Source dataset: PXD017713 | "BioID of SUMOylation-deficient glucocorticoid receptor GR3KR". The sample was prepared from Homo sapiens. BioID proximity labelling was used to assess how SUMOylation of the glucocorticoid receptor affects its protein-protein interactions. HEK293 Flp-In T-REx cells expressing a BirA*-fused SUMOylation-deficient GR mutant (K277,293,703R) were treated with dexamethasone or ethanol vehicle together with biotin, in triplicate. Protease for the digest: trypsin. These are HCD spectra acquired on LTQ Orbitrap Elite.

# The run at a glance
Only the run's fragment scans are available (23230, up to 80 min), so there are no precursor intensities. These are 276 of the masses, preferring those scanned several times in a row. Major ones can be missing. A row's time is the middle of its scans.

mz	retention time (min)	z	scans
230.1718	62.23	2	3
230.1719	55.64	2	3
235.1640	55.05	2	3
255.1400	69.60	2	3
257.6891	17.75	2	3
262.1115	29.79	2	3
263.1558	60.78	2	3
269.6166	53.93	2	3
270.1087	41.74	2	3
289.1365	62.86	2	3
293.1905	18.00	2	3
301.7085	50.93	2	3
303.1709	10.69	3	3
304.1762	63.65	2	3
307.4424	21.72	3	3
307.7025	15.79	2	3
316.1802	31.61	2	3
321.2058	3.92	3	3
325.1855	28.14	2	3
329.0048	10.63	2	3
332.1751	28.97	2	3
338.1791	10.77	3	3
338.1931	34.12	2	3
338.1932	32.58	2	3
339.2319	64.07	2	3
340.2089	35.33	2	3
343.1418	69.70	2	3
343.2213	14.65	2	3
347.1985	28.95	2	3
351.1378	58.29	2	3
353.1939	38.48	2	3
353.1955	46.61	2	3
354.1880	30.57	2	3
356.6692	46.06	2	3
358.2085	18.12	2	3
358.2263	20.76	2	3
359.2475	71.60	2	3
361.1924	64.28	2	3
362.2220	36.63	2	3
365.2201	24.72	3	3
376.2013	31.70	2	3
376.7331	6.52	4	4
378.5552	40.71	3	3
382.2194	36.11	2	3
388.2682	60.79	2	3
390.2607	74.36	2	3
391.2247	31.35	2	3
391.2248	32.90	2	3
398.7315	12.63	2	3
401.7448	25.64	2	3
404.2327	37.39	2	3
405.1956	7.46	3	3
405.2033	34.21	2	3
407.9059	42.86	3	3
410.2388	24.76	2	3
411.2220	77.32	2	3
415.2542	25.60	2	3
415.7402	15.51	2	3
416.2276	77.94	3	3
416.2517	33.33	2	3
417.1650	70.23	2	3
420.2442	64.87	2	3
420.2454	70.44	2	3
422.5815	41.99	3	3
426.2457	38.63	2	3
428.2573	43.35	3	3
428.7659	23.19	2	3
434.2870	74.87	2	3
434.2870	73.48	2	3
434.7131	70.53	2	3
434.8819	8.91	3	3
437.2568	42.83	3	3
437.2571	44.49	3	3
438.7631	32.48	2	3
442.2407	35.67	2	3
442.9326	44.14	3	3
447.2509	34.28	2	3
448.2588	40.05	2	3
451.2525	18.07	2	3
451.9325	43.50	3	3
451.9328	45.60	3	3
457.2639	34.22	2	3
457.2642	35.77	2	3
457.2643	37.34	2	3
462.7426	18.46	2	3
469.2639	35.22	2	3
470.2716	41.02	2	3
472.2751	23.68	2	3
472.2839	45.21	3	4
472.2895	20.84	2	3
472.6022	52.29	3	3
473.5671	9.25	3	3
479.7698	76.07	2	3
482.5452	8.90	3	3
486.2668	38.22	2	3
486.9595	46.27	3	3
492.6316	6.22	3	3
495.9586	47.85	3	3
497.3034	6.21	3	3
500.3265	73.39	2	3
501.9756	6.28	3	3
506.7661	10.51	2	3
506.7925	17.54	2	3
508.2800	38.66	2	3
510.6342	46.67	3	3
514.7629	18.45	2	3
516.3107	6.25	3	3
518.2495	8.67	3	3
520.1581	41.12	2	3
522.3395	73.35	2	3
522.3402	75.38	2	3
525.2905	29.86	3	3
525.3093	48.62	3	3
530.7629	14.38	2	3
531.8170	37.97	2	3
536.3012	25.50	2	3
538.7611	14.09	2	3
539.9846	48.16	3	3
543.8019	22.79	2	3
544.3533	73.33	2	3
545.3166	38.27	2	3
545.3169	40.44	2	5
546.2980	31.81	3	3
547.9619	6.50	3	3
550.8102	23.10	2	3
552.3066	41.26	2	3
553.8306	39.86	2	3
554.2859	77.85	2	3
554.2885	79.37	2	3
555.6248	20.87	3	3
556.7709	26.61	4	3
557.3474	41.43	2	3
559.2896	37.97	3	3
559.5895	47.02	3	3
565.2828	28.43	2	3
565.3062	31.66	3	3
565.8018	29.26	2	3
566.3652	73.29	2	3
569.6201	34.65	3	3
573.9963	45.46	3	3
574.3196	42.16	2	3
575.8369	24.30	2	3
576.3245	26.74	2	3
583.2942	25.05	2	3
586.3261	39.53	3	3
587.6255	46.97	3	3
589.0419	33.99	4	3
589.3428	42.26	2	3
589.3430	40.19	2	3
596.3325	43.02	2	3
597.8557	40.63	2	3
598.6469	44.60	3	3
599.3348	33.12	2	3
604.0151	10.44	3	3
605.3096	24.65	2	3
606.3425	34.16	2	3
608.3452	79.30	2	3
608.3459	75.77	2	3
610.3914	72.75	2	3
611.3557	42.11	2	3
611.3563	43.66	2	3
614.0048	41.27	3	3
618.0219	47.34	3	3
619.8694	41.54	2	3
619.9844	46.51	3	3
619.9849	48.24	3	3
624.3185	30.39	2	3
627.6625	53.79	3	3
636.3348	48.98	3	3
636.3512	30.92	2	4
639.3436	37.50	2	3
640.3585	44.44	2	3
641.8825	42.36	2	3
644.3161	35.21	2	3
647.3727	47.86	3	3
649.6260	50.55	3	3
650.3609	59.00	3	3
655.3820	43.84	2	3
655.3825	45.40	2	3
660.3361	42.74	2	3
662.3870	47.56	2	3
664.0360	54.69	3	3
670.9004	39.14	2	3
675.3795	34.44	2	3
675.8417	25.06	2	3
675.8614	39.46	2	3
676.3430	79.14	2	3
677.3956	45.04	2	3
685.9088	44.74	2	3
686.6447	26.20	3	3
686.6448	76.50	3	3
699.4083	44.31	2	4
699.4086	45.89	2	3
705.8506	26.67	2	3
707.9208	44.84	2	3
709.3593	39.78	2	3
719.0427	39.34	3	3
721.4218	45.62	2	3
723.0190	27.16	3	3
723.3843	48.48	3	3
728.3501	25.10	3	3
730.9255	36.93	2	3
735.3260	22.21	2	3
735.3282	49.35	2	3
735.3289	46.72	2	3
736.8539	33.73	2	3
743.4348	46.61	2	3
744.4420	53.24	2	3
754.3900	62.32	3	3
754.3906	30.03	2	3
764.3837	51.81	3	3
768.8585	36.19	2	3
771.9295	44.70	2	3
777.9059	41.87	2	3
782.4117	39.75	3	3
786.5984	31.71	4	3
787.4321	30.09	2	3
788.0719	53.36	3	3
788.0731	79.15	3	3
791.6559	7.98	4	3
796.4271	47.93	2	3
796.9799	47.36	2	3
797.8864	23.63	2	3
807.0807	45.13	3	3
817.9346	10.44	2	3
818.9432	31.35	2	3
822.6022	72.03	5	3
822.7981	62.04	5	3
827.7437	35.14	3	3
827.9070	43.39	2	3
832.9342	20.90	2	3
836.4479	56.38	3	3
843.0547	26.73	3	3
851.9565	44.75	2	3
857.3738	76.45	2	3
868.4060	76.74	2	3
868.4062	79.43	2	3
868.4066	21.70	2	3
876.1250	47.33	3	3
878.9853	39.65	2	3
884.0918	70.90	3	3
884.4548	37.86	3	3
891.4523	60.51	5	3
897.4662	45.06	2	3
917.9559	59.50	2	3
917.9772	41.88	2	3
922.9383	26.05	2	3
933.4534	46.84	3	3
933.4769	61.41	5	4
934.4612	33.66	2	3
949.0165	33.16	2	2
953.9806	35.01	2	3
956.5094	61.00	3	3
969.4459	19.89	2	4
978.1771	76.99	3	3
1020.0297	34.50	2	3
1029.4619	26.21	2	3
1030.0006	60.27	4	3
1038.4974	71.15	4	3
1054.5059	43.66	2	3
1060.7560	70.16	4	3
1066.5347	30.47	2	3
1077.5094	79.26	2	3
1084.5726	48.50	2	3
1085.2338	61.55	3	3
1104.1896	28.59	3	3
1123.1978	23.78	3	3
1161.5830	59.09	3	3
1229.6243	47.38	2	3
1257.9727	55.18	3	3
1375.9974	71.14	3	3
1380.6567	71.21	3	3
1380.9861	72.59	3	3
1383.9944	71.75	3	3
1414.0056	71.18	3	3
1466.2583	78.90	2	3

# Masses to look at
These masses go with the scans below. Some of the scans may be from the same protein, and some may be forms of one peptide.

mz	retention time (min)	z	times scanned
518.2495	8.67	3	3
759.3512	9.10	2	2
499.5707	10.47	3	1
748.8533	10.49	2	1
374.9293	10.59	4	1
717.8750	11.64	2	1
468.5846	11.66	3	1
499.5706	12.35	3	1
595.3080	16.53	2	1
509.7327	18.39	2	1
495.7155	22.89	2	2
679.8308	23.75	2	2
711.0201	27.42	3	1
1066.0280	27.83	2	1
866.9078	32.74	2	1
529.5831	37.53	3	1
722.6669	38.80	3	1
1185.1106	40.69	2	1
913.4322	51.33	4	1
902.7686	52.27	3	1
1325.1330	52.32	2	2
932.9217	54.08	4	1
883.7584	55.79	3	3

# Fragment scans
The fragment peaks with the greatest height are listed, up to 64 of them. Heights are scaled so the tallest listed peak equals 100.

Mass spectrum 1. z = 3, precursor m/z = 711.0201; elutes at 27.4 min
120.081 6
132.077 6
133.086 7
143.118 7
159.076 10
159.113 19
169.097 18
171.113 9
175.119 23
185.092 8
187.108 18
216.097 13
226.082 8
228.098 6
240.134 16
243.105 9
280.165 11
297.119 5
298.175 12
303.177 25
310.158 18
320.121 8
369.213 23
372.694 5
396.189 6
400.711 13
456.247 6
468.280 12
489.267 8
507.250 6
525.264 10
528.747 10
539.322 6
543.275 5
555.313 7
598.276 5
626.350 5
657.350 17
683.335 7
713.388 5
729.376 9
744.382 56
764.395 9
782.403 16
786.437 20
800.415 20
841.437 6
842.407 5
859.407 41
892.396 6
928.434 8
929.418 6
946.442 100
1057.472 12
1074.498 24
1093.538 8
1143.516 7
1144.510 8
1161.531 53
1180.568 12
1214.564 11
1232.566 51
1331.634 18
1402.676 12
Peptide call: VSASSPSLAVASQSDSK[Biotin]QR
ID confidence: 90%
Peak identities: AV-CO internal 143.118, SA internal 159.076, a2 159.113, b2-H2O 169.097, AV internal 171.113, y1 175.119, SP internal 185.092, b2 187.108, SQ internal 216.097, b3-H2O 240.134, PSL-H2O internal 280.165, PSL internal 298.175, y2 303.177, PSLA internal 369.213, y4 2+ 372.694, PSLAV internal 468.280, y7-H2O 2+ 528.747, PSLAVA internal 539.322, y3 657.350, b8 729.376, y4 744.382, b9-H2O 782.403, b9 800.415, y5 859.407, y6-H2O 928.434, y6-NH3 929.418, y6 946.442, y7-NH3 1057.472, y7 1074.498, y8-H2O 1143.516, y8-NH3 1144.510, y8 1161.531, y9-H2O 1214.564, y9 1232.566, y10 1331.634, y11 1402.676

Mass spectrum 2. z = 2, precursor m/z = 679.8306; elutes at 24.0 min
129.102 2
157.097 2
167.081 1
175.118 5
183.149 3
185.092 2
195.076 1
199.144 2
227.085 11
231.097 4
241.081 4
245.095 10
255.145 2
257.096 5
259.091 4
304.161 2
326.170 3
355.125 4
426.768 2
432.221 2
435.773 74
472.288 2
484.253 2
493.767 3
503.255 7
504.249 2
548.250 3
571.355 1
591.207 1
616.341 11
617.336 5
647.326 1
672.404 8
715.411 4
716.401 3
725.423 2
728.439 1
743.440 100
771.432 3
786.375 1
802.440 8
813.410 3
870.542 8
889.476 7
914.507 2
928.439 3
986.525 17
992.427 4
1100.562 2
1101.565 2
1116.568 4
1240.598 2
Peptide call: EENPSSVLAQER
ID confidence: 99%
Peak identities: y1 175.118, a2 231.097, b2-H2O 241.081, b2 259.091, y2 304.161, b3-H2O 355.125, y3 432.221, y9 2+ 493.767, y4 503.255, y5 616.341, y6 715.411, y7 802.440, y8 889.476, y9 986.525, y10 1100.562, y10 M+1 1101.565

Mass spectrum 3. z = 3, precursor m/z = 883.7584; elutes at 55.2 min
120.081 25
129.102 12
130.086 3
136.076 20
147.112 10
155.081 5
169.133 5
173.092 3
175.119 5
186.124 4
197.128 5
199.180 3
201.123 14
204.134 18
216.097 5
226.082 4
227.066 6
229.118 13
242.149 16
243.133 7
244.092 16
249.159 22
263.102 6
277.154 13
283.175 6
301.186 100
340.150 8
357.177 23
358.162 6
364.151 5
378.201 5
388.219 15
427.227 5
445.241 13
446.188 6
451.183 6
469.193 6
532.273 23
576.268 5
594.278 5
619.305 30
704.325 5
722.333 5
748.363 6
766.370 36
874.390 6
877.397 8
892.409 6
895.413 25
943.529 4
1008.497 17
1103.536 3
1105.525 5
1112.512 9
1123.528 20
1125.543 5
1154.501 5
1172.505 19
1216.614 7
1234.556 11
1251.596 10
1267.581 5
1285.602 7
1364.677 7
Peptide call: LYTTDQSTFDILQDLEFSSGSPGK
ID confidence: 99%
Peak identities: immonium F 120.081, y1-H2O 129.102, y1-NH3 130.086, immonium Y 136.076, y1 147.112, PG internal 155.081, y2-H2O 186.124, DI-CO internal 201.123, y2 204.134, QS internal 216.097, DI internal 229.118, LQ internal 242.149, LE internal 243.133, DQ internal 244.092, a2 249.159, FD internal 263.102, b2 277.154, y3-H2O 283.175, y3 301.186, DLE-H2O internal 340.150, LQD internal 357.177, DLE internal 358.162, TFD internal 364.151, b3 378.201, y4 388.219, y5-H2O 427.227, y5 445.241, TTDQ internal 446.188, STFD internal 451.183, y6 532.273, b5-H2O 576.268, b5 594.278, y7 619.305, b6-H2O 704.325, b6 722.333, y8-H2O 748.363, y8 766.370, y9-H2O 877.397, b8-H2O 892.409, y9 895.413, y10 1008.497, y11-H2O 1105.525, y11 1123.528, b10-H2O 1154.501, b10 1172.505, y12-NH3 1234.556, y12 1251.596, b11-H2O 1267.581, b11 1285.602, y13 1364.677

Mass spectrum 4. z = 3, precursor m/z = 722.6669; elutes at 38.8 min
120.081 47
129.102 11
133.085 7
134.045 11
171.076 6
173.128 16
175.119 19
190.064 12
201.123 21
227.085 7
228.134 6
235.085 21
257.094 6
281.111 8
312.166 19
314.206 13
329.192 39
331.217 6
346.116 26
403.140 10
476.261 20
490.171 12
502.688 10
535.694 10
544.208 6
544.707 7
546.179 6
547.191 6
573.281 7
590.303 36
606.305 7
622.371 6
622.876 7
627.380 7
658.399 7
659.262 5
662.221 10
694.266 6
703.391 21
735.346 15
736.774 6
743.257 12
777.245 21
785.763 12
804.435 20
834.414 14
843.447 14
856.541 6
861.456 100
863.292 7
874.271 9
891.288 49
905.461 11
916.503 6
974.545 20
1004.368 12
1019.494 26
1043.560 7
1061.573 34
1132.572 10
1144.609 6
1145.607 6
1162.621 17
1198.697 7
Peptide call: [Carbamidomethyl]-C[Carbamidomethyl]QGSGDDNLTSLGTLNFPGR
ID confidence: 70%
Next best: another sequence or form, probability 30%
Peak identities: immonium F 120.081, SL-CO internal 173.128, y1 175.119, a1 190.064, SL internal 201.123, NL internal 228.134, y3-NH3 312.166, y3 329.192, b2 346.116, b3 403.140, y4 476.261, b4 490.171, b5 547.191, y5-NH3 573.281, y5 590.303, b6 662.221, y6 703.391, b7 777.245, y7 804.435, y8-H2O 843.447, y8 861.456, a8 863.292, b8 891.288, y9 974.545, b9 1004.368, y10-H2O 1043.560, y10 1061.573, y11-H2O 1144.609, y11-H2O M+1 1145.607, y11 1162.621

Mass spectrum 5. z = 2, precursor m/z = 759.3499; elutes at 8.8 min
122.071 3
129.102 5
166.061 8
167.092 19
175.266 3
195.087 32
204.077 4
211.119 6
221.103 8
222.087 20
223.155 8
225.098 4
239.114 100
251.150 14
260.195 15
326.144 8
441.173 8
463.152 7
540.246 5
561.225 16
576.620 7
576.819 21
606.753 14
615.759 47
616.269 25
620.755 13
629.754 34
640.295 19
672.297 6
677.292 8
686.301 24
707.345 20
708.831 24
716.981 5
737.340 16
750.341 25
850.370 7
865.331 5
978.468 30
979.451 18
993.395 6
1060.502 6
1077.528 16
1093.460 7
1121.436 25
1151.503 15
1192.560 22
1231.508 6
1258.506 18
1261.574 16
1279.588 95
Peptide call: THSDVSSEQQHLK with a sodium ion in place of a proton (+21.982 Da) (unlocalised)
ID confidence: 90%
Peak identities: y1-H2O 129.102, a2 211.119, b2-H2O 221.103, HL-CO internal 223.155, HS internal 225.098, b2 239.114, HL internal 251.150, y2 260.195, b3 326.144, b4 441.173, b5 540.246, b10 2+ 561.225, b11-H2O 2+ 620.755, b11 2+ 629.754, y11 2+ 640.295, b12-H2O 2+ 677.292, b12 2+ 686.301, y12 2+ 708.831, precursor-H2O 2+ 750.341, b8 865.331, y8 978.468, b9 993.395, y9-NH3 1060.502, y9 1077.528, b10 1121.436, y10 1192.560, b11 1258.506, y11-H2O 1261.574, y11 1279.588

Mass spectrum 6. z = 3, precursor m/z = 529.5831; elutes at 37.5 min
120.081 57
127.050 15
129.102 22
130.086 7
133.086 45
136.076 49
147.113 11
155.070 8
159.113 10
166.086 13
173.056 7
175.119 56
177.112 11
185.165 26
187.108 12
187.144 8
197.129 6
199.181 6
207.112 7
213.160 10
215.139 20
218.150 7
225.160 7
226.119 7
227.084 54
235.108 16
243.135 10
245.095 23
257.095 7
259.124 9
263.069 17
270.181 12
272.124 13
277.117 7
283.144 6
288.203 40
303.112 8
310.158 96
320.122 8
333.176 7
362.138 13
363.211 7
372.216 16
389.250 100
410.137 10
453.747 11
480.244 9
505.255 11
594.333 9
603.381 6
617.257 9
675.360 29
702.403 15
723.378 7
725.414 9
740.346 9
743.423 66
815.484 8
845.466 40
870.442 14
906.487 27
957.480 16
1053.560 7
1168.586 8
Peptide call: GDVM[Oxidation]DFYK[Biotin]TLR
ID confidence: 90%
Peak identities: immonium F 120.081, immonium Y 136.076, b2 173.056, y1 175.119, b3 272.124, y2 288.203, DVM[Oxidation] internal 362.138, y4-H2O 2+ 363.211, y4 2+ 372.216, y3 389.250, M[Oxidation]DF internal 410.137, y5 2+ 453.747, b6-CH4SO 617.257, y4-H2O 725.414, y4 743.423, y5 906.487, y6 1053.560, y7 1168.586

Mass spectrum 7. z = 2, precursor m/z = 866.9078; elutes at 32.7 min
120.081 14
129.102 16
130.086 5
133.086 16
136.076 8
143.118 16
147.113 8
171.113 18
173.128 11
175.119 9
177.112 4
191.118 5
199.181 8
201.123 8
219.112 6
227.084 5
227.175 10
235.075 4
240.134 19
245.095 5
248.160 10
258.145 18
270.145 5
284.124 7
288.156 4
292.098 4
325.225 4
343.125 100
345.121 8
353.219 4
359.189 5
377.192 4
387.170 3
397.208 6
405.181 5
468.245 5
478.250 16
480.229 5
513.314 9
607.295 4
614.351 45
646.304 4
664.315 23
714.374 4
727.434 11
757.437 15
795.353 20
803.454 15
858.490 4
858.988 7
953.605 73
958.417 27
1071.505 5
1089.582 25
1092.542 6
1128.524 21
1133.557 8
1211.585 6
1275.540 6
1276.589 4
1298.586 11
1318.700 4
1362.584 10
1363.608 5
Peptide call: AVSLSM[Oxidation]GLYMGETETK
ID confidence: 99%
Peak identities: y1-H2O 129.102, y1-NH3 130.086, immonium Y 136.076, a2 143.118, y1 147.113, b2 171.113, b3-H2O 240.134, y2 248.160, b3 258.145, SLS-H2O internal 270.145, SLS internal 288.156, SM[Oxidation]G internal 292.098, b4-H2O 353.219, y3-H2O 359.189, LSM[Oxidation]G internal 405.181, y4 478.250, y5 607.295, y6-H2O 646.304, y6 664.315, y7 795.353, y8 958.417, y9 1071.505, y10 1128.524, y12-CH4SO 1298.586, y12 1362.584

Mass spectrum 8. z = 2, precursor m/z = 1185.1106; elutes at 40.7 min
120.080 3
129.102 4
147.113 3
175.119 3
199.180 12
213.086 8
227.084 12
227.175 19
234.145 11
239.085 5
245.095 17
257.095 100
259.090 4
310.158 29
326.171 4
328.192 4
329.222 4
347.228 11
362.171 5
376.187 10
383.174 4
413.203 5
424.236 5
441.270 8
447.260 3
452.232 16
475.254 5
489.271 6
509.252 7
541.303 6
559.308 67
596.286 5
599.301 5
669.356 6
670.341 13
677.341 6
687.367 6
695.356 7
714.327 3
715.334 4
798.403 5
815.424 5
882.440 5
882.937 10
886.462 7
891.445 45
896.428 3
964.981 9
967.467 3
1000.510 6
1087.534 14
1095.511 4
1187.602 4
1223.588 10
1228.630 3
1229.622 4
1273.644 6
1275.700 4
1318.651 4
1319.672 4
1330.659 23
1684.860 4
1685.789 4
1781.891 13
Peptide call: LLVDFPK[Biotin]GSVSNAQQPDLSK
ID confidence: 90%
Peak identities: immonium F 120.080, y1-H2O 129.102, y1 147.113, a2 199.180, PD internal 213.086, b2 227.175, y2 234.145, PDL internal 326.171, y3-H2O 329.222, y3 347.228, VDF internal 362.171, PDLS internal 413.203, PK[Biotin]-CO internal 424.236, b4 441.270, PK[Biotin] internal 452.232, LVDF internal 475.254, PK[Biotin]G internal 509.252, y5-H2O 541.303, y5 559.308, PK[Biotin]GS internal 596.286, FPK[Biotin] internal 599.301, y6-H2O 669.356, y6-NH3 670.341, y6 687.367, PK[Biotin]GSV internal 695.356, DFPK[Biotin] internal 714.327, y7-NH3 798.403, y7 815.424, y15-H2O 2+ 882.440, y15-NH3 2+ 882.937, y8 886.462, y15 2+ 891.445, y16 2+ 964.981, y9 1000.510, y10 1087.534, y12 1273.644, y13 1330.659, y15 1781.891

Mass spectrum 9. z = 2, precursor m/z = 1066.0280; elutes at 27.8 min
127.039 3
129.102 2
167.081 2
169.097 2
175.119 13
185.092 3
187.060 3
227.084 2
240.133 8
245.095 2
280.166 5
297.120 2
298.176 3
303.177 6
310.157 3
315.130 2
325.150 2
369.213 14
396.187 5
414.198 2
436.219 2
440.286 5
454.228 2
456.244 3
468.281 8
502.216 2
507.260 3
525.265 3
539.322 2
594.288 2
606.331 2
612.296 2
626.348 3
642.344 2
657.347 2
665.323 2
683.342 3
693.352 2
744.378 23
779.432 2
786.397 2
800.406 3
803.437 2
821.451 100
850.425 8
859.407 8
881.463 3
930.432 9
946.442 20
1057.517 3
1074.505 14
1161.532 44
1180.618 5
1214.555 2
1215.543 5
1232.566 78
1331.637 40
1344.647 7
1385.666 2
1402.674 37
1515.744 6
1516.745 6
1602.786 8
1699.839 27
The same neutral mass as scan 1, at another charge and at about the same time. Shared peaks include that scan's y4, y5, y6, y7, y8, y9, y10 and y11.
Peptide call: VSASSPSLAVASQSDSK[Biotin]QR
ID confidence: 90%
Peak identities: SP-H2O internal 167.081, b2-H2O 169.097, y1 175.119, SP internal 185.092, b3-H2O 240.133, PSL-H2O internal 280.166, PSL internal 298.176, y2 303.177, PSLA internal 369.213, b5-H2O 414.198, PSLAV internal 468.281, y3 657.347, y4 744.378, b9 800.406, y14 2+ 850.425, y5 859.407, b10-H2O 881.463, y6 946.442, precursor-NH3 2+ 1057.517, y7 1074.505, y8 1161.532, y9-H2O 1214.555, y9-NH3 1215.543, y9 1232.566, y10 1331.637, y11 1402.674, y12 1515.744, y12 M+1 1516.745, y13 1602.786, y14 1699.839

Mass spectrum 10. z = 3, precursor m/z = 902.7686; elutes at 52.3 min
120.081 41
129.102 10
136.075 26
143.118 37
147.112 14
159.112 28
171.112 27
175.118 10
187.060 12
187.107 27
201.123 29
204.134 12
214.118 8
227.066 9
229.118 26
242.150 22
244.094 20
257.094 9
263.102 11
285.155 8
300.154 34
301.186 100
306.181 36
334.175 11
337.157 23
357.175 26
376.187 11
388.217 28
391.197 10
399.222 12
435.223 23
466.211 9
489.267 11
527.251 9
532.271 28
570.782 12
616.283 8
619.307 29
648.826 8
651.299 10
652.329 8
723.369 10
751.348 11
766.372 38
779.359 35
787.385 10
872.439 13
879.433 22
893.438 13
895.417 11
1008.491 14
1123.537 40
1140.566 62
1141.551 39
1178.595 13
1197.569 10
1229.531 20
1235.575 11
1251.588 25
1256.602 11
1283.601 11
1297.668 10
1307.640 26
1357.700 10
Against scan 3, the neutral mass is about 57.03 Da heavier. The peaks in common include scan 3's y4, y6, y7, y8, y9, y10, y11 and y12. Moved by the same mass: scan 3's b2 to 334.175, b3 to 435.223, b5 to 651.299, b6 to 779.359, b10 to 1229.531.
Peptide call: [Carbamidomethyl]-LYTTDQSTFDILQDLEFSSGSPGK
ID confidence: 90%
Peak identities: immonium F 120.081, y1-H2O 129.102, immonium Y 136.075, a1 143.118, y1 147.112, b1 171.112, y2-NH3 187.107, DI-CO internal 201.123, y2 204.134, y5-H2O 2+ 214.118, DI internal 229.118, LQ internal 242.150, DQ internal 244.094, FD internal 263.102, y3 301.186, a2 306.181, b2 334.175, LQD internal 357.175, FDI internal 376.187, y4 388.217, b3 435.223, FDIL internal 489.267, y6 532.271, y7 619.307, b5 651.299, y8 766.372, b6 779.359, y9 895.417, y10 1008.491, y11 1123.537, b10 1229.531, y12 1251.588

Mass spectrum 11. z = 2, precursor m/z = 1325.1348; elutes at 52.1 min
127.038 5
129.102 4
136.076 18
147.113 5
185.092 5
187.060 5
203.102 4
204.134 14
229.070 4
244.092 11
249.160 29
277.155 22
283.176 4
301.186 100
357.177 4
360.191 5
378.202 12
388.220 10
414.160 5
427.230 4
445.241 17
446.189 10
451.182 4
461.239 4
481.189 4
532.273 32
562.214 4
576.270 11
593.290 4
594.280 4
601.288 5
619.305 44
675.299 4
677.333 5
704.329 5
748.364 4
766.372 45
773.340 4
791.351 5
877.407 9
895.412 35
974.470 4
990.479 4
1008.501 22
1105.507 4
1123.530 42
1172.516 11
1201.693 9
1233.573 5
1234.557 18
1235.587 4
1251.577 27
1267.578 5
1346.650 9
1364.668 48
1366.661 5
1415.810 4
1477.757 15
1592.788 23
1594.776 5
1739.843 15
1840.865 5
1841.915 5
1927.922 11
Same neutral mass as scan 3, at another charge, but 3 min earlier. Shared peaks include scan 3's y6, y7, y8, y9, y10, y11, y12 and y13.
Peptide call: LYTTDQSTFDILQDLEFSSGSPGK
ID confidence: 99%
Peak identities: y1-H2O 129.102, immonium Y 136.076, y1 147.113, SP internal 185.092, TT internal 203.102, y2 204.134, DQ internal 244.092, a2 249.160, b2 277.155, y3-H2O 283.176, y3 301.186, LQD internal 357.177, b3-H2O 360.191, b3 378.202, y4 388.220, y5-H2O 427.230, y5 445.241, TTDQ internal 446.189, STFD internal 451.182, b4-H2O 461.239, YTTD internal 481.189, y6 532.273, b5-H2O 576.270, b5 594.280, y7-H2O 601.288, y7 619.305, b6-H2O 704.329, y8-H2O 748.364, y8 766.372, b7-H2O 791.351, y9-H2O 877.407, y9 895.412, y10-H2O 990.479, y10 1008.501, y11-H2O 1105.507, y11 1123.530, b10 1172.516, y12-H2O 1233.573, y12-NH3 1234.557, y12 1251.577, b11-H2O 1267.578, y13-H2O 1346.650, y13 1364.668, y14 1477.757, y15 1592.788, y16 1739.843, y18 1927.922

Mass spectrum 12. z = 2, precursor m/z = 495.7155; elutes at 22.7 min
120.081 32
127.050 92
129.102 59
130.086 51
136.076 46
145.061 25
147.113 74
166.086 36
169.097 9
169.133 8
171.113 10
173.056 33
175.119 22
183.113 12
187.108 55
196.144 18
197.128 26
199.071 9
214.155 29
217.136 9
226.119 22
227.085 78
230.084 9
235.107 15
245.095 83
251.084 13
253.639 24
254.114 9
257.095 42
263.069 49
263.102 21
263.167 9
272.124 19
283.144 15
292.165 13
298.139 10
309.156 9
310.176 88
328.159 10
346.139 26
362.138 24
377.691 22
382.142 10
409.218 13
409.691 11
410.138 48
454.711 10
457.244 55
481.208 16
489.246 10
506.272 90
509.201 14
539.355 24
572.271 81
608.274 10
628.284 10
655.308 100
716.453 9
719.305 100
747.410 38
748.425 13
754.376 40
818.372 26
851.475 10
Against scan 6, this peptide measures about 596.31 Da lighter. Recurring here: that scan's b2 and b3. Shifted by that mass: that scan's y4 to 147.113 (y1 here), y5 to 310.176 (y2 here), y6 to 457.244 (y3 here), y7 to 572.271 (y4 here).
Peptide call: GDVM[Oxidation]DFYK
ID confidence: 99%
Peak identities: immonium F 120.081, y1-H2O 129.102, y1-NH3 130.086, immonium Y 136.076, a2 145.061, y1 147.113, b2 173.056, b3-H2O 254.114, b3 272.124, y2-H2O 292.165, y2 310.176, DVM[Oxidation] internal 362.138, y6-CH4SO 2+ 377.691, y6 2+ 409.691, M[Oxidation]DF internal 410.138, y3 457.244, y4 572.271, y5-CH4SO 655.308, y5 719.305, y6-CH4SO 754.376, y6 818.372

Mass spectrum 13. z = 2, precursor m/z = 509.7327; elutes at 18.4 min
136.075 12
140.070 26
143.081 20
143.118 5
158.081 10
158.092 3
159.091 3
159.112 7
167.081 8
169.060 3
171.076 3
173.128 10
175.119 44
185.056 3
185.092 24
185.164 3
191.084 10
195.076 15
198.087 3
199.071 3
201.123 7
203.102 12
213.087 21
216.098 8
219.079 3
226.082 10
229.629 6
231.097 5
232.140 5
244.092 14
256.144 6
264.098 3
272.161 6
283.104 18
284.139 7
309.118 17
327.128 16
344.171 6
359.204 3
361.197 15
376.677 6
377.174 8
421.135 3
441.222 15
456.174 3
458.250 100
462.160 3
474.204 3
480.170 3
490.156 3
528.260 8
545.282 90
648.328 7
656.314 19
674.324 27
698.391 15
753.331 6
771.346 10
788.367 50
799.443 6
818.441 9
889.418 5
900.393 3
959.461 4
Peptide call: ETNESPWR
ID confidence: 99%
Peak identities: y1-NH3 158.092, immonium W 159.091, SP-H2O internal 167.081, y1 175.119, SP internal 185.092, TN-H2O internal 198.087, a2 203.102, b2-H2O 213.087, TN internal 216.098, NE-H2O internal 226.082, b2 231.097, NE internal 244.092, PW-CO internal 256.144, PW internal 284.139, b3-H2O 327.128, y2-NH3 344.171, y2 361.197, y3-NH3 441.222, b4-H2O 456.174, y3 458.250, y4-NH3 528.260, y4 545.282, y5-H2O 656.314, y5 674.324, y6-NH3 771.346, y6 788.367, y7 889.418

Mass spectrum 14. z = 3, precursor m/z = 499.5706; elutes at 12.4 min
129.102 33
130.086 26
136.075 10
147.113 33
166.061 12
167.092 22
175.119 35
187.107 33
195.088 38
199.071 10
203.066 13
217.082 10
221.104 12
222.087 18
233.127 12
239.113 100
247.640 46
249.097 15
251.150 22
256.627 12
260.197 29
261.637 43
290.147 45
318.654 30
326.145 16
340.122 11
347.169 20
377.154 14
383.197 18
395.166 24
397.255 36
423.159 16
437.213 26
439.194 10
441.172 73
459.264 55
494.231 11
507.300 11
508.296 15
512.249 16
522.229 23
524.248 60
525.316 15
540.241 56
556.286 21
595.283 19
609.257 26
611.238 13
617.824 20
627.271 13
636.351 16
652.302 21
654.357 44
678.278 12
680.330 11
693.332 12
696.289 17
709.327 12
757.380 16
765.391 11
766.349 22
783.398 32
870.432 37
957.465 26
Against scan 5, the neutral mass is about 21.00 Da lighter. The peaks in common include that scan's b2, b3, b4, b5 and y2. Shifted by that mass: scan 5's y8 to 957.465.
Peptide call: THSDVSSEQ[Deamidated]QHLK
ID confidence: 98%
Peak identities: y1-H2O 129.102, y1-NH3 130.086, y1 147.113, VS internal 187.107, SE-H2O internal 199.071, SD internal 203.066, SE internal 217.082, b2-H2O 221.104, b2 239.113, HL internal 251.150, y2 260.197, b3 326.145, HSD internal 340.122, y6-H2O 2+ 383.197, Q[Deamidated]QH internal 395.166, y3 397.255, b4-H2O 423.159, HSDV internal 439.194, b4 441.172, y4-H2O 507.300, a5 512.249, b5-H2O 522.229, y4 525.316, b5 540.241, b6-H2O 609.257, b6 627.271, y5 654.357, b7-H2O 696.289, y6-H2O 765.391, y6 783.398, y7 870.432, y8 957.465

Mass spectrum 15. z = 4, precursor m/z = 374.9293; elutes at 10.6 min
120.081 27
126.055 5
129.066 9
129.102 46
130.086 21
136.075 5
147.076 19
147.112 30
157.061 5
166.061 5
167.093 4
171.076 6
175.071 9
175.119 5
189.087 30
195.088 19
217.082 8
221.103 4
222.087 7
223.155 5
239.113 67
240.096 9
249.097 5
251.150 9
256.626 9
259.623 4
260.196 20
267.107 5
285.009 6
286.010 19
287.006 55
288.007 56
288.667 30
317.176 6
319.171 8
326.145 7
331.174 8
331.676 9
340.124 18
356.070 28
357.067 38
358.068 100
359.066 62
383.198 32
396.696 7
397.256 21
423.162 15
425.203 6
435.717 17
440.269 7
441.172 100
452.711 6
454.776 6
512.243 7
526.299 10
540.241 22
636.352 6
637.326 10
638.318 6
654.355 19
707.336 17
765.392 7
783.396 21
Same neutral mass as scan 14, at another charge, but 2 min earlier. A modification may sit on another residue here, which would move the fragments between the two sites. The peaks in common include scan 14's b3, b4, b5, y1, y2, y3, y5 and y6.
Peptide call: THSDVSSEQQ[Deamidated]HLK
ID confidence: 90%
Next best: THSDVSSEQ[Deamidated]QHLK, probability 5%
Too few site-determining ions to place the modification firmly.
Peak identities (top candidate): y1-H2O 129.102, y1-NH3 130.086, y1 147.112, b2-H2O 221.103, b2 239.113, y2 260.196, y5-NH3 2+ 319.171, b3 326.145, HSD internal 340.124, y6-H2O 2+ 383.198, y3 397.256, b4-H2O 423.162, y7 2+ 435.717, b4 441.172, a5 512.243, y4 526.299, b5 540.241, y5-NH3 637.326, y5 654.355, y6-H2O 765.392, y6 783.396

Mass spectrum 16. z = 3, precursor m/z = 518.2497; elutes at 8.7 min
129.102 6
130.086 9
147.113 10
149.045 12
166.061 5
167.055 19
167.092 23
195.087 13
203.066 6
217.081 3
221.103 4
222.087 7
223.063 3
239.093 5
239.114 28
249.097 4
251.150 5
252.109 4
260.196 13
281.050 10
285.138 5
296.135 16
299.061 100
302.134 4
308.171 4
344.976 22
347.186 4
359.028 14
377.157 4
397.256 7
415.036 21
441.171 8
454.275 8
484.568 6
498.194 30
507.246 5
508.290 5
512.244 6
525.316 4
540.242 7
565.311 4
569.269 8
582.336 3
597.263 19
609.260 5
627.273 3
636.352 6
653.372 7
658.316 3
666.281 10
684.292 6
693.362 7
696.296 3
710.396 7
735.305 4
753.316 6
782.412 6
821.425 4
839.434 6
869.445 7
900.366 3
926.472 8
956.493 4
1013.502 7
Against scan 5, the neutral mass is about 35.04 Da heavier. Shared peaks include that scan's b2, b4, b5 and y2. Shifted by that mass: that scan's y8 to 1013.502.
Peptide call: THSDVSSEQQH[Carbamidomethyl]LK
ID confidence: 55%
Next best: THSDVSSE[Carbamidomethyl]QQHLK, probability 15%; another sequence or form, probability 30%
Too few site-determining ions to place the modification firmly.
Peak identities (top candidate): y1-H2O 129.102, y1-NH3 130.086, y1 147.113, b2-H2O 221.103, b2 239.114, y2 260.196, SDV internal 302.134, y5-NH3 2+ 347.186, b4 441.171, y3 454.275, y12 3+ 484.568, y8 2+ 507.246, precursor-H2O 3+ 512.244, b5 540.242, y4-NH3 565.311, y4 582.336, b6-H2O 609.260, b6 627.273, y5-NH3 693.362, b7-H2O 696.296, y5 710.396, y6-H2O 821.425, y6 839.434, y7 926.472, y8 1013.502

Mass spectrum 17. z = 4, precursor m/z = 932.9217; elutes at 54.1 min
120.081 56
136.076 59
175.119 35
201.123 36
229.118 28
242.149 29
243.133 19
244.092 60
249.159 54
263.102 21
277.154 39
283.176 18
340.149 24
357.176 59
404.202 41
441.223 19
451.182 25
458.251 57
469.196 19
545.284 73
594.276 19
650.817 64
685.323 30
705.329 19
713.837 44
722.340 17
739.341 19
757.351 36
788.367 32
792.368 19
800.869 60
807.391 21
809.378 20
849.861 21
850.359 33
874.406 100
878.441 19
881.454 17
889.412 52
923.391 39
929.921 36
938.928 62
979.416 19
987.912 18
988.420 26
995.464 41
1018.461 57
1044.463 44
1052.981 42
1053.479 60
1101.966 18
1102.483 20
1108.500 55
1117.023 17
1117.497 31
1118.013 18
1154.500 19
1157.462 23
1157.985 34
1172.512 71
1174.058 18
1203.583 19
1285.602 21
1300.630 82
Compared with scan 11, the neutral mass is about 1079.40 Da heavier. Recurring here: scan 11's b2, b5 and b10.
Peptide call: LYTTDQSTFDILQDLEFSSGS[Phospho]PGKETNESPWR
ID confidence: 98%
Peak identities: immonium F 120.081, immonium Y 136.076, y1 175.119, DI-CO internal 201.123, DI internal 229.118, LQ internal 242.149, LE internal 243.133, DQ internal 244.092, a2 249.159, FD internal 263.102, b2 277.154, PGK internal 283.176, LQD internal 357.176, y3-NH3 441.223, STFD internal 451.182, y3 458.251, y4 545.284, b5 594.276, y11 2+ 650.817, y12-H3PO4 2+ 685.323, y13-H3PO4 2+ 713.837, b6 722.340, y14-H3PO4 2+ 757.351, y6 788.367, y15-H3PO4 2+ 800.869, b7 809.378, y15 2+ 849.861, y15 2+ M+1 850.359, y16-H3PO4 2+ 874.406, y7 889.412, y16 2+ 923.391, y17-H3PO4 2+ 938.928, y17-NH3 2+ 979.416, y17 2+ 987.912, y17 2+ M+1 988.420, y18-H3PO4 2+ 995.464, y8 1018.461, y18 2+ 1044.463, y19-H3PO4 2+ 1052.981, y19-H3PO4 2+ M+1 1053.479, y19 2+ 1101.966, y20-H3PO4 2+ 1117.023, b10-H2O 1154.500, b10 1172.512, y10 1203.583, b11 1285.602, y11 1300.630

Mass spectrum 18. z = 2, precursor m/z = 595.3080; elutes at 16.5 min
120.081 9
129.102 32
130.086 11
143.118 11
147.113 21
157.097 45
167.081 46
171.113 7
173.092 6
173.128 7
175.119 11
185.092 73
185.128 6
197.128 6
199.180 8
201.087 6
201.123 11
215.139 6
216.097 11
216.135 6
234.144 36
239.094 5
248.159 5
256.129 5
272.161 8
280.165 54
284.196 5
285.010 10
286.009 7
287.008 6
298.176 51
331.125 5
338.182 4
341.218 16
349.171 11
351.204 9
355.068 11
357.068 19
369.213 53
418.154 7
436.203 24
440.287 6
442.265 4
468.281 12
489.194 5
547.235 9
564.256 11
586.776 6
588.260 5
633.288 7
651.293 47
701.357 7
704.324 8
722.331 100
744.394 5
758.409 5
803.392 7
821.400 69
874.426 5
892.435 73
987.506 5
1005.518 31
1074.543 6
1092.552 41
Peptide call: PSLAVASQSDSK
ID confidence: 99%
Peak identities: y1-H2O 129.102, y1-NH3 130.086, AV-CO internal 143.118, y1 147.113, a2 157.097, b2-H2O 167.081, AV internal 171.113, SL-CO internal 173.128, b2 185.092, LA internal 185.128, SL internal 201.123, SQ internal 216.097, y2-H2O 216.135, y2 234.144, SLA internal 272.161, b3-H2O 280.165, LAV internal 284.196, b3 298.176, QSD internal 331.125, a4 341.218, y3 349.171, b4-H2O 351.204, b4 369.213, SQSD internal 418.154, y4 436.203, a5 440.287, b5 468.281, y5-NH3 547.235, y5 564.256, y6-H2O 633.288, y6 651.293, y7-H2O 704.324, y7 722.331, y8-H2O 803.392, y8 821.400, y9-H2O 874.426, y9 892.435, y10-H2O 987.506, y10 1005.518, y11-H2O 1074.543, y11 1092.552

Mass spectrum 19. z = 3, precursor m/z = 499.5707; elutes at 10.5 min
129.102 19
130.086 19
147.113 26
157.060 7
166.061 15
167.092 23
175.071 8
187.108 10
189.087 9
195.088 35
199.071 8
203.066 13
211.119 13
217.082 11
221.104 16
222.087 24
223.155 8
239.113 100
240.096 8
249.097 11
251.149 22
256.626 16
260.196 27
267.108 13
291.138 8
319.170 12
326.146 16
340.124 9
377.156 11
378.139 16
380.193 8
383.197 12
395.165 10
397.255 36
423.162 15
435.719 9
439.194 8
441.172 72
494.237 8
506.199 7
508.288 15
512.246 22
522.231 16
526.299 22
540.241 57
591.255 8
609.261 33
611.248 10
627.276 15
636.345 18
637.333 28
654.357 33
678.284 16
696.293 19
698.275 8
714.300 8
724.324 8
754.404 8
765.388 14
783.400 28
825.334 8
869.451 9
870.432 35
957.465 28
The same precursor as scan 14, but 2 min earlier. A modification may sit on another residue here, which would move the fragments between the two sites. Recurring here: scan 14's b6, y1, y2, y3, y5, y6, y7 and y8.
Peptide call: THSDVSSEQQ[Deamidated]HLK
ID confidence: 95%
Peak identities: y1-H2O 129.102, y1-NH3 130.086, y1 147.113, SS-H2O internal 157.060, SS internal 175.071, VS internal 187.108, SE-CO internal 189.087, SE-H2O internal 199.071, SD internal 203.066, a2 211.119, SE internal 217.082, b2-H2O 221.104, HL-CO internal 223.155, b2 239.113, HL internal 251.149, y2 260.196, Q[Deamidated]H internal 267.108, y5-NH3 2+ 319.170, b3 326.146, HSD internal 340.124, Q[Deamidated]HL internal 380.193, y6-H2O 2+ 383.197, QQ[Deamidated]H internal 395.165, y3 397.255, b4-H2O 423.162, y7 2+ 435.719, HSDV internal 439.194, b4 441.172, y4-H2O 508.288, a5 512.246, b5-H2O 522.231, y4 526.299, b5 540.241, b6-H2O 609.261, b6 627.276, y5-NH3 637.333, y5 654.357, b7-H2O 696.293, b7 714.300, y6-H2O 765.388, y6 783.400, b8-H2O 825.334, y7 870.432, y8 957.465

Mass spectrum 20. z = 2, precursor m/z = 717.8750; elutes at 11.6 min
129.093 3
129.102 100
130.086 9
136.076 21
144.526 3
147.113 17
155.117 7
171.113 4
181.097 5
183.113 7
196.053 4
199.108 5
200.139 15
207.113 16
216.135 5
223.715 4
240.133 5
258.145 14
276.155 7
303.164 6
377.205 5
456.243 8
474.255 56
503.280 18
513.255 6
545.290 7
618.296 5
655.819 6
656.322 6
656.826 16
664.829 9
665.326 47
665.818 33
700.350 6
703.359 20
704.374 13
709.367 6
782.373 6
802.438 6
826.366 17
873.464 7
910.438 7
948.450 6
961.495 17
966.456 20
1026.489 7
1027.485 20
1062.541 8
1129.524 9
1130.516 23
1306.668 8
Peptide call: KSSASTAVSAAPTEK
ID confidence: 99%
Peak identities: y1-H2O 129.102, y1-NH3 130.086, y1 147.113, b2-NH3 199.108, b2 216.135, AAP internal 240.133, y2-H2O 258.145, y2 276.155, b3 303.164, y3 377.205, y4-H2O 456.243, y4 474.255, y5 545.290, y7 703.359, precursor-NH3 2+ 709.367, y8 802.438, y9 873.464, b11 961.495, y14 1306.668

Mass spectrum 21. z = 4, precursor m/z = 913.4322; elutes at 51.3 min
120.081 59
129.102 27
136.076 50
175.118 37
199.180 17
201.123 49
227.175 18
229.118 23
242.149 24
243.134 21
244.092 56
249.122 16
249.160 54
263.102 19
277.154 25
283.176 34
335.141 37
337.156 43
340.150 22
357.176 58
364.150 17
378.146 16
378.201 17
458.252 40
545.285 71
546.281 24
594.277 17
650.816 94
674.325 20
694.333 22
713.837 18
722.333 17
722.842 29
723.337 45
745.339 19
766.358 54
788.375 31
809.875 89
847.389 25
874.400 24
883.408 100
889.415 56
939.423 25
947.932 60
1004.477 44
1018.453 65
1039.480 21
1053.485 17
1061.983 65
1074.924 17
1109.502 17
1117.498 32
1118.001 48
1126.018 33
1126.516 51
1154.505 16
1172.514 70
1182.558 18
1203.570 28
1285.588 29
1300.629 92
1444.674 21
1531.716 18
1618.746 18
Peptide call: LYTTDQSTFDILQDLEFSSGSPGKETNESPWR picked at isotope +2
ID confidence: 99%
Peak identities: immonium F 120.081, immonium Y 136.076, y1 175.118, IL-CO internal 199.180, DI-CO internal 201.123, IL internal 227.175, DI internal 229.118, LQ internal 242.149, LE internal 243.134, DQ internal 244.092, TF internal 249.122, a2 249.160, FD internal 263.102, b2 277.154, PGK internal 283.176, LQD internal 357.176, TFD internal 364.150, b3 378.201, y3 458.252, y4 545.285, b5 594.277, y11 2+ 650.816, y5 674.325, y12 2+ 694.333, y13-H2O 2+ 713.837, b6 722.333, y13 2+ 722.842, y13 2+ M+1 723.337, y14 2+ 766.358, y6 788.375, y15 2+ 809.875, y16-H2O 2+ 874.400, y16 2+ 883.408, y7 889.415, y17-NH3 2+ 939.423, y17 2+ 947.932, y18 2+ 1004.477, y8 1018.453, b9-H2O 1039.480, y19 2+ 1061.983, y20-NH3 2+ 1117.498, y20-NH3 2+ M+1 1118.001, y20 2+ 1126.018, y20 2+ M+1 1126.516, b10-H2O 1154.505, b10 1172.514, y21 2+ 1182.558, y10 1203.570, b11 1285.588, y11 1300.629, y13 1444.674, y14 1531.716, y15 1618.746

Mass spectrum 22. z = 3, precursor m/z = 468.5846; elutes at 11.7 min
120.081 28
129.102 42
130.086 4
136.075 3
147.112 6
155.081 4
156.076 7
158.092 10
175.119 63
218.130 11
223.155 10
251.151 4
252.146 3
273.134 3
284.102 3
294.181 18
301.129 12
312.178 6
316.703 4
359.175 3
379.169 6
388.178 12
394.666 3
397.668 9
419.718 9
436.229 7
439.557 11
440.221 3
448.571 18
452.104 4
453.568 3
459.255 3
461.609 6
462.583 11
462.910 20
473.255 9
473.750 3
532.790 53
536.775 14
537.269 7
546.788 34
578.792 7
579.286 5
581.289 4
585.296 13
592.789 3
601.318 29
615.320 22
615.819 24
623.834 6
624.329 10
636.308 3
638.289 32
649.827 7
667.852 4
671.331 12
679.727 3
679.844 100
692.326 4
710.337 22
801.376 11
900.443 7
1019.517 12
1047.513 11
Peptide call: KFKHFQEFHR
ID confidence: 45%
Next best: another sequence or form, probability 55%
Peak identities: immonium F 120.081, y1-NH3 158.092, y1 175.119, y2 312.178, y3 459.255, precursor-H2O 3+ 462.583, precursor-NH3 3+ 462.910, b7 2+ 473.255, b8 2+ 546.788, b9 2+ 615.320, b9 2+ M+1 615.819

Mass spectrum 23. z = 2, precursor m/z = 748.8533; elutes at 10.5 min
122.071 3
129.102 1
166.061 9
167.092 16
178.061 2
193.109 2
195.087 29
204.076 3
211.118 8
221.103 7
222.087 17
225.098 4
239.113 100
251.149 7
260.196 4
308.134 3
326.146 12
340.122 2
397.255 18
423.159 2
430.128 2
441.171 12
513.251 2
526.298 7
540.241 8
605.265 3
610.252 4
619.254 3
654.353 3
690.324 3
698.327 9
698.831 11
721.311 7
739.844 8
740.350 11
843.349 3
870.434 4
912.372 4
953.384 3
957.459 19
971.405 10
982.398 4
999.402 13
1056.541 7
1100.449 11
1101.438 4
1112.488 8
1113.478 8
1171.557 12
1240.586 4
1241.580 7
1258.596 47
The same neutral mass as scan 19, at another charge and at about the same time. Recurring here: that scan's b4, b5, y2, y3, y4, y5, y7 and y8.
Peptide call: THSDVSSEQQ[Deamidated]HLK
ID confidence: 99%
Peak identities: y1-H2O 129.102, a2 211.118, b2-H2O 221.103, HS internal 225.098, b2 239.113, HL internal 251.149, y2 260.196, b3-H2O 308.134, b3 326.146, HSD internal 340.122, y3 397.255, b4-H2O 423.159, b4 441.171, y4 526.298, b5 540.241, b11-H2O 2+ 610.252, b11 2+ 619.254, y5 654.353, y12 2+ 698.327, y12 2+ M+1 698.831, precursor-H2O 2+ 739.844, precursor-H2O 2+ M+1 740.350, b8 843.349, y7 870.434, b9-H2O 953.384, y8 957.459, b9 971.405, y9 1056.541, b10 1100.449, y10 1171.557, y11-H2O 1240.586, y11 1258.596

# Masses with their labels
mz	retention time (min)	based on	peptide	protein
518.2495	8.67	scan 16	THSDVSSEQQH[Carbamidomethyl]LK (uncertain)	NR3C1, if the peptide is right
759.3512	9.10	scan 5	THSDVSSEQQHLK and a sodium ion in place of a proton (+21.982 Da), position not fixed by the fragments	NR3C1
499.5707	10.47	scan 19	THSDVSSEQQ[Deamidated]HLK	NR3C1
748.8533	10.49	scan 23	THSDVSSEQQ[Deamidated]HLK	NR3C1
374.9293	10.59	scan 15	THSDVSSEQQ[Deamidated]HLK (site uncertain)	NR3C1
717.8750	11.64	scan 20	KSSASTAVSAAPTEK	NR3C1
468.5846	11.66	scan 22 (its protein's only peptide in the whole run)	KFKHFQEFHR (only a guess)	PLD1, if the peptide is right (rests on one peptide)
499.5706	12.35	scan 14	THSDVSSEQ[Deamidated]QHLK	NR3C1
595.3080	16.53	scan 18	PSLAVASQSDSK	NR3C1
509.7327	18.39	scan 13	ETNESPWR	NR3C1
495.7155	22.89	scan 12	GDVM[Oxidation]DFYK	NR3C1
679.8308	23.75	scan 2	EENPSSVLAQER	NR3C1
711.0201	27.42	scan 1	VSASSPSLAVASQSDSK[Biotin]QR	NR3C1
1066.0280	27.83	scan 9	VSASSPSLAVASQSDSK[Biotin]QR	NR3C1
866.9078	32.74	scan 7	AVSLSM[Oxidation]GLYMGETETK	NR3C1
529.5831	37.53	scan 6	GDVM[Oxidation]DFYK[Biotin]TLR	NR3C1
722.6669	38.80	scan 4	[Carbamidomethyl]-C[Carbamidomethyl]QGSGDDNLTSLGTLNFPGR (uncertain)	NR3C1, if the peptide is right
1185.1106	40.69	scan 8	LLVDFPK[Biotin]GSVSNAQQPDLSK	NR3C1
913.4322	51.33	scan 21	LYTTDQSTFDILQDLEFSSGSPGKETNESPWR picked at isotope +2	NR3C1
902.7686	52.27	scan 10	[Carbamidomethyl]-LYTTDQSTFDILQDLEFSSGSPGK	NR3C1
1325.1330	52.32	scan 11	LYTTDQSTFDILQDLEFSSGSPGK	NR3C1
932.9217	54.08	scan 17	LYTTDQSTFDILQDLEFSSGS[Phospho]PGKETNESPWR	NR3C1
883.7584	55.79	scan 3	LYTTDQSTFDILQDLEFSSGSPGK	NR3C1

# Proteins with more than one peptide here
- Scans 1, 2, 3, 5, 6, 7, 8, 9, 10, 11, 12, 13, 14, 15, 17, 18, 19, 20, 21 and 23: 12 peptides of Glucocorticoid receptor (NR3C1, P04150). These scans cover residues 12-34, 41-59, 61-96, 140-154, 159-171 and 183-214 of its 777 residues. Scans 4 and 16 may belong here too.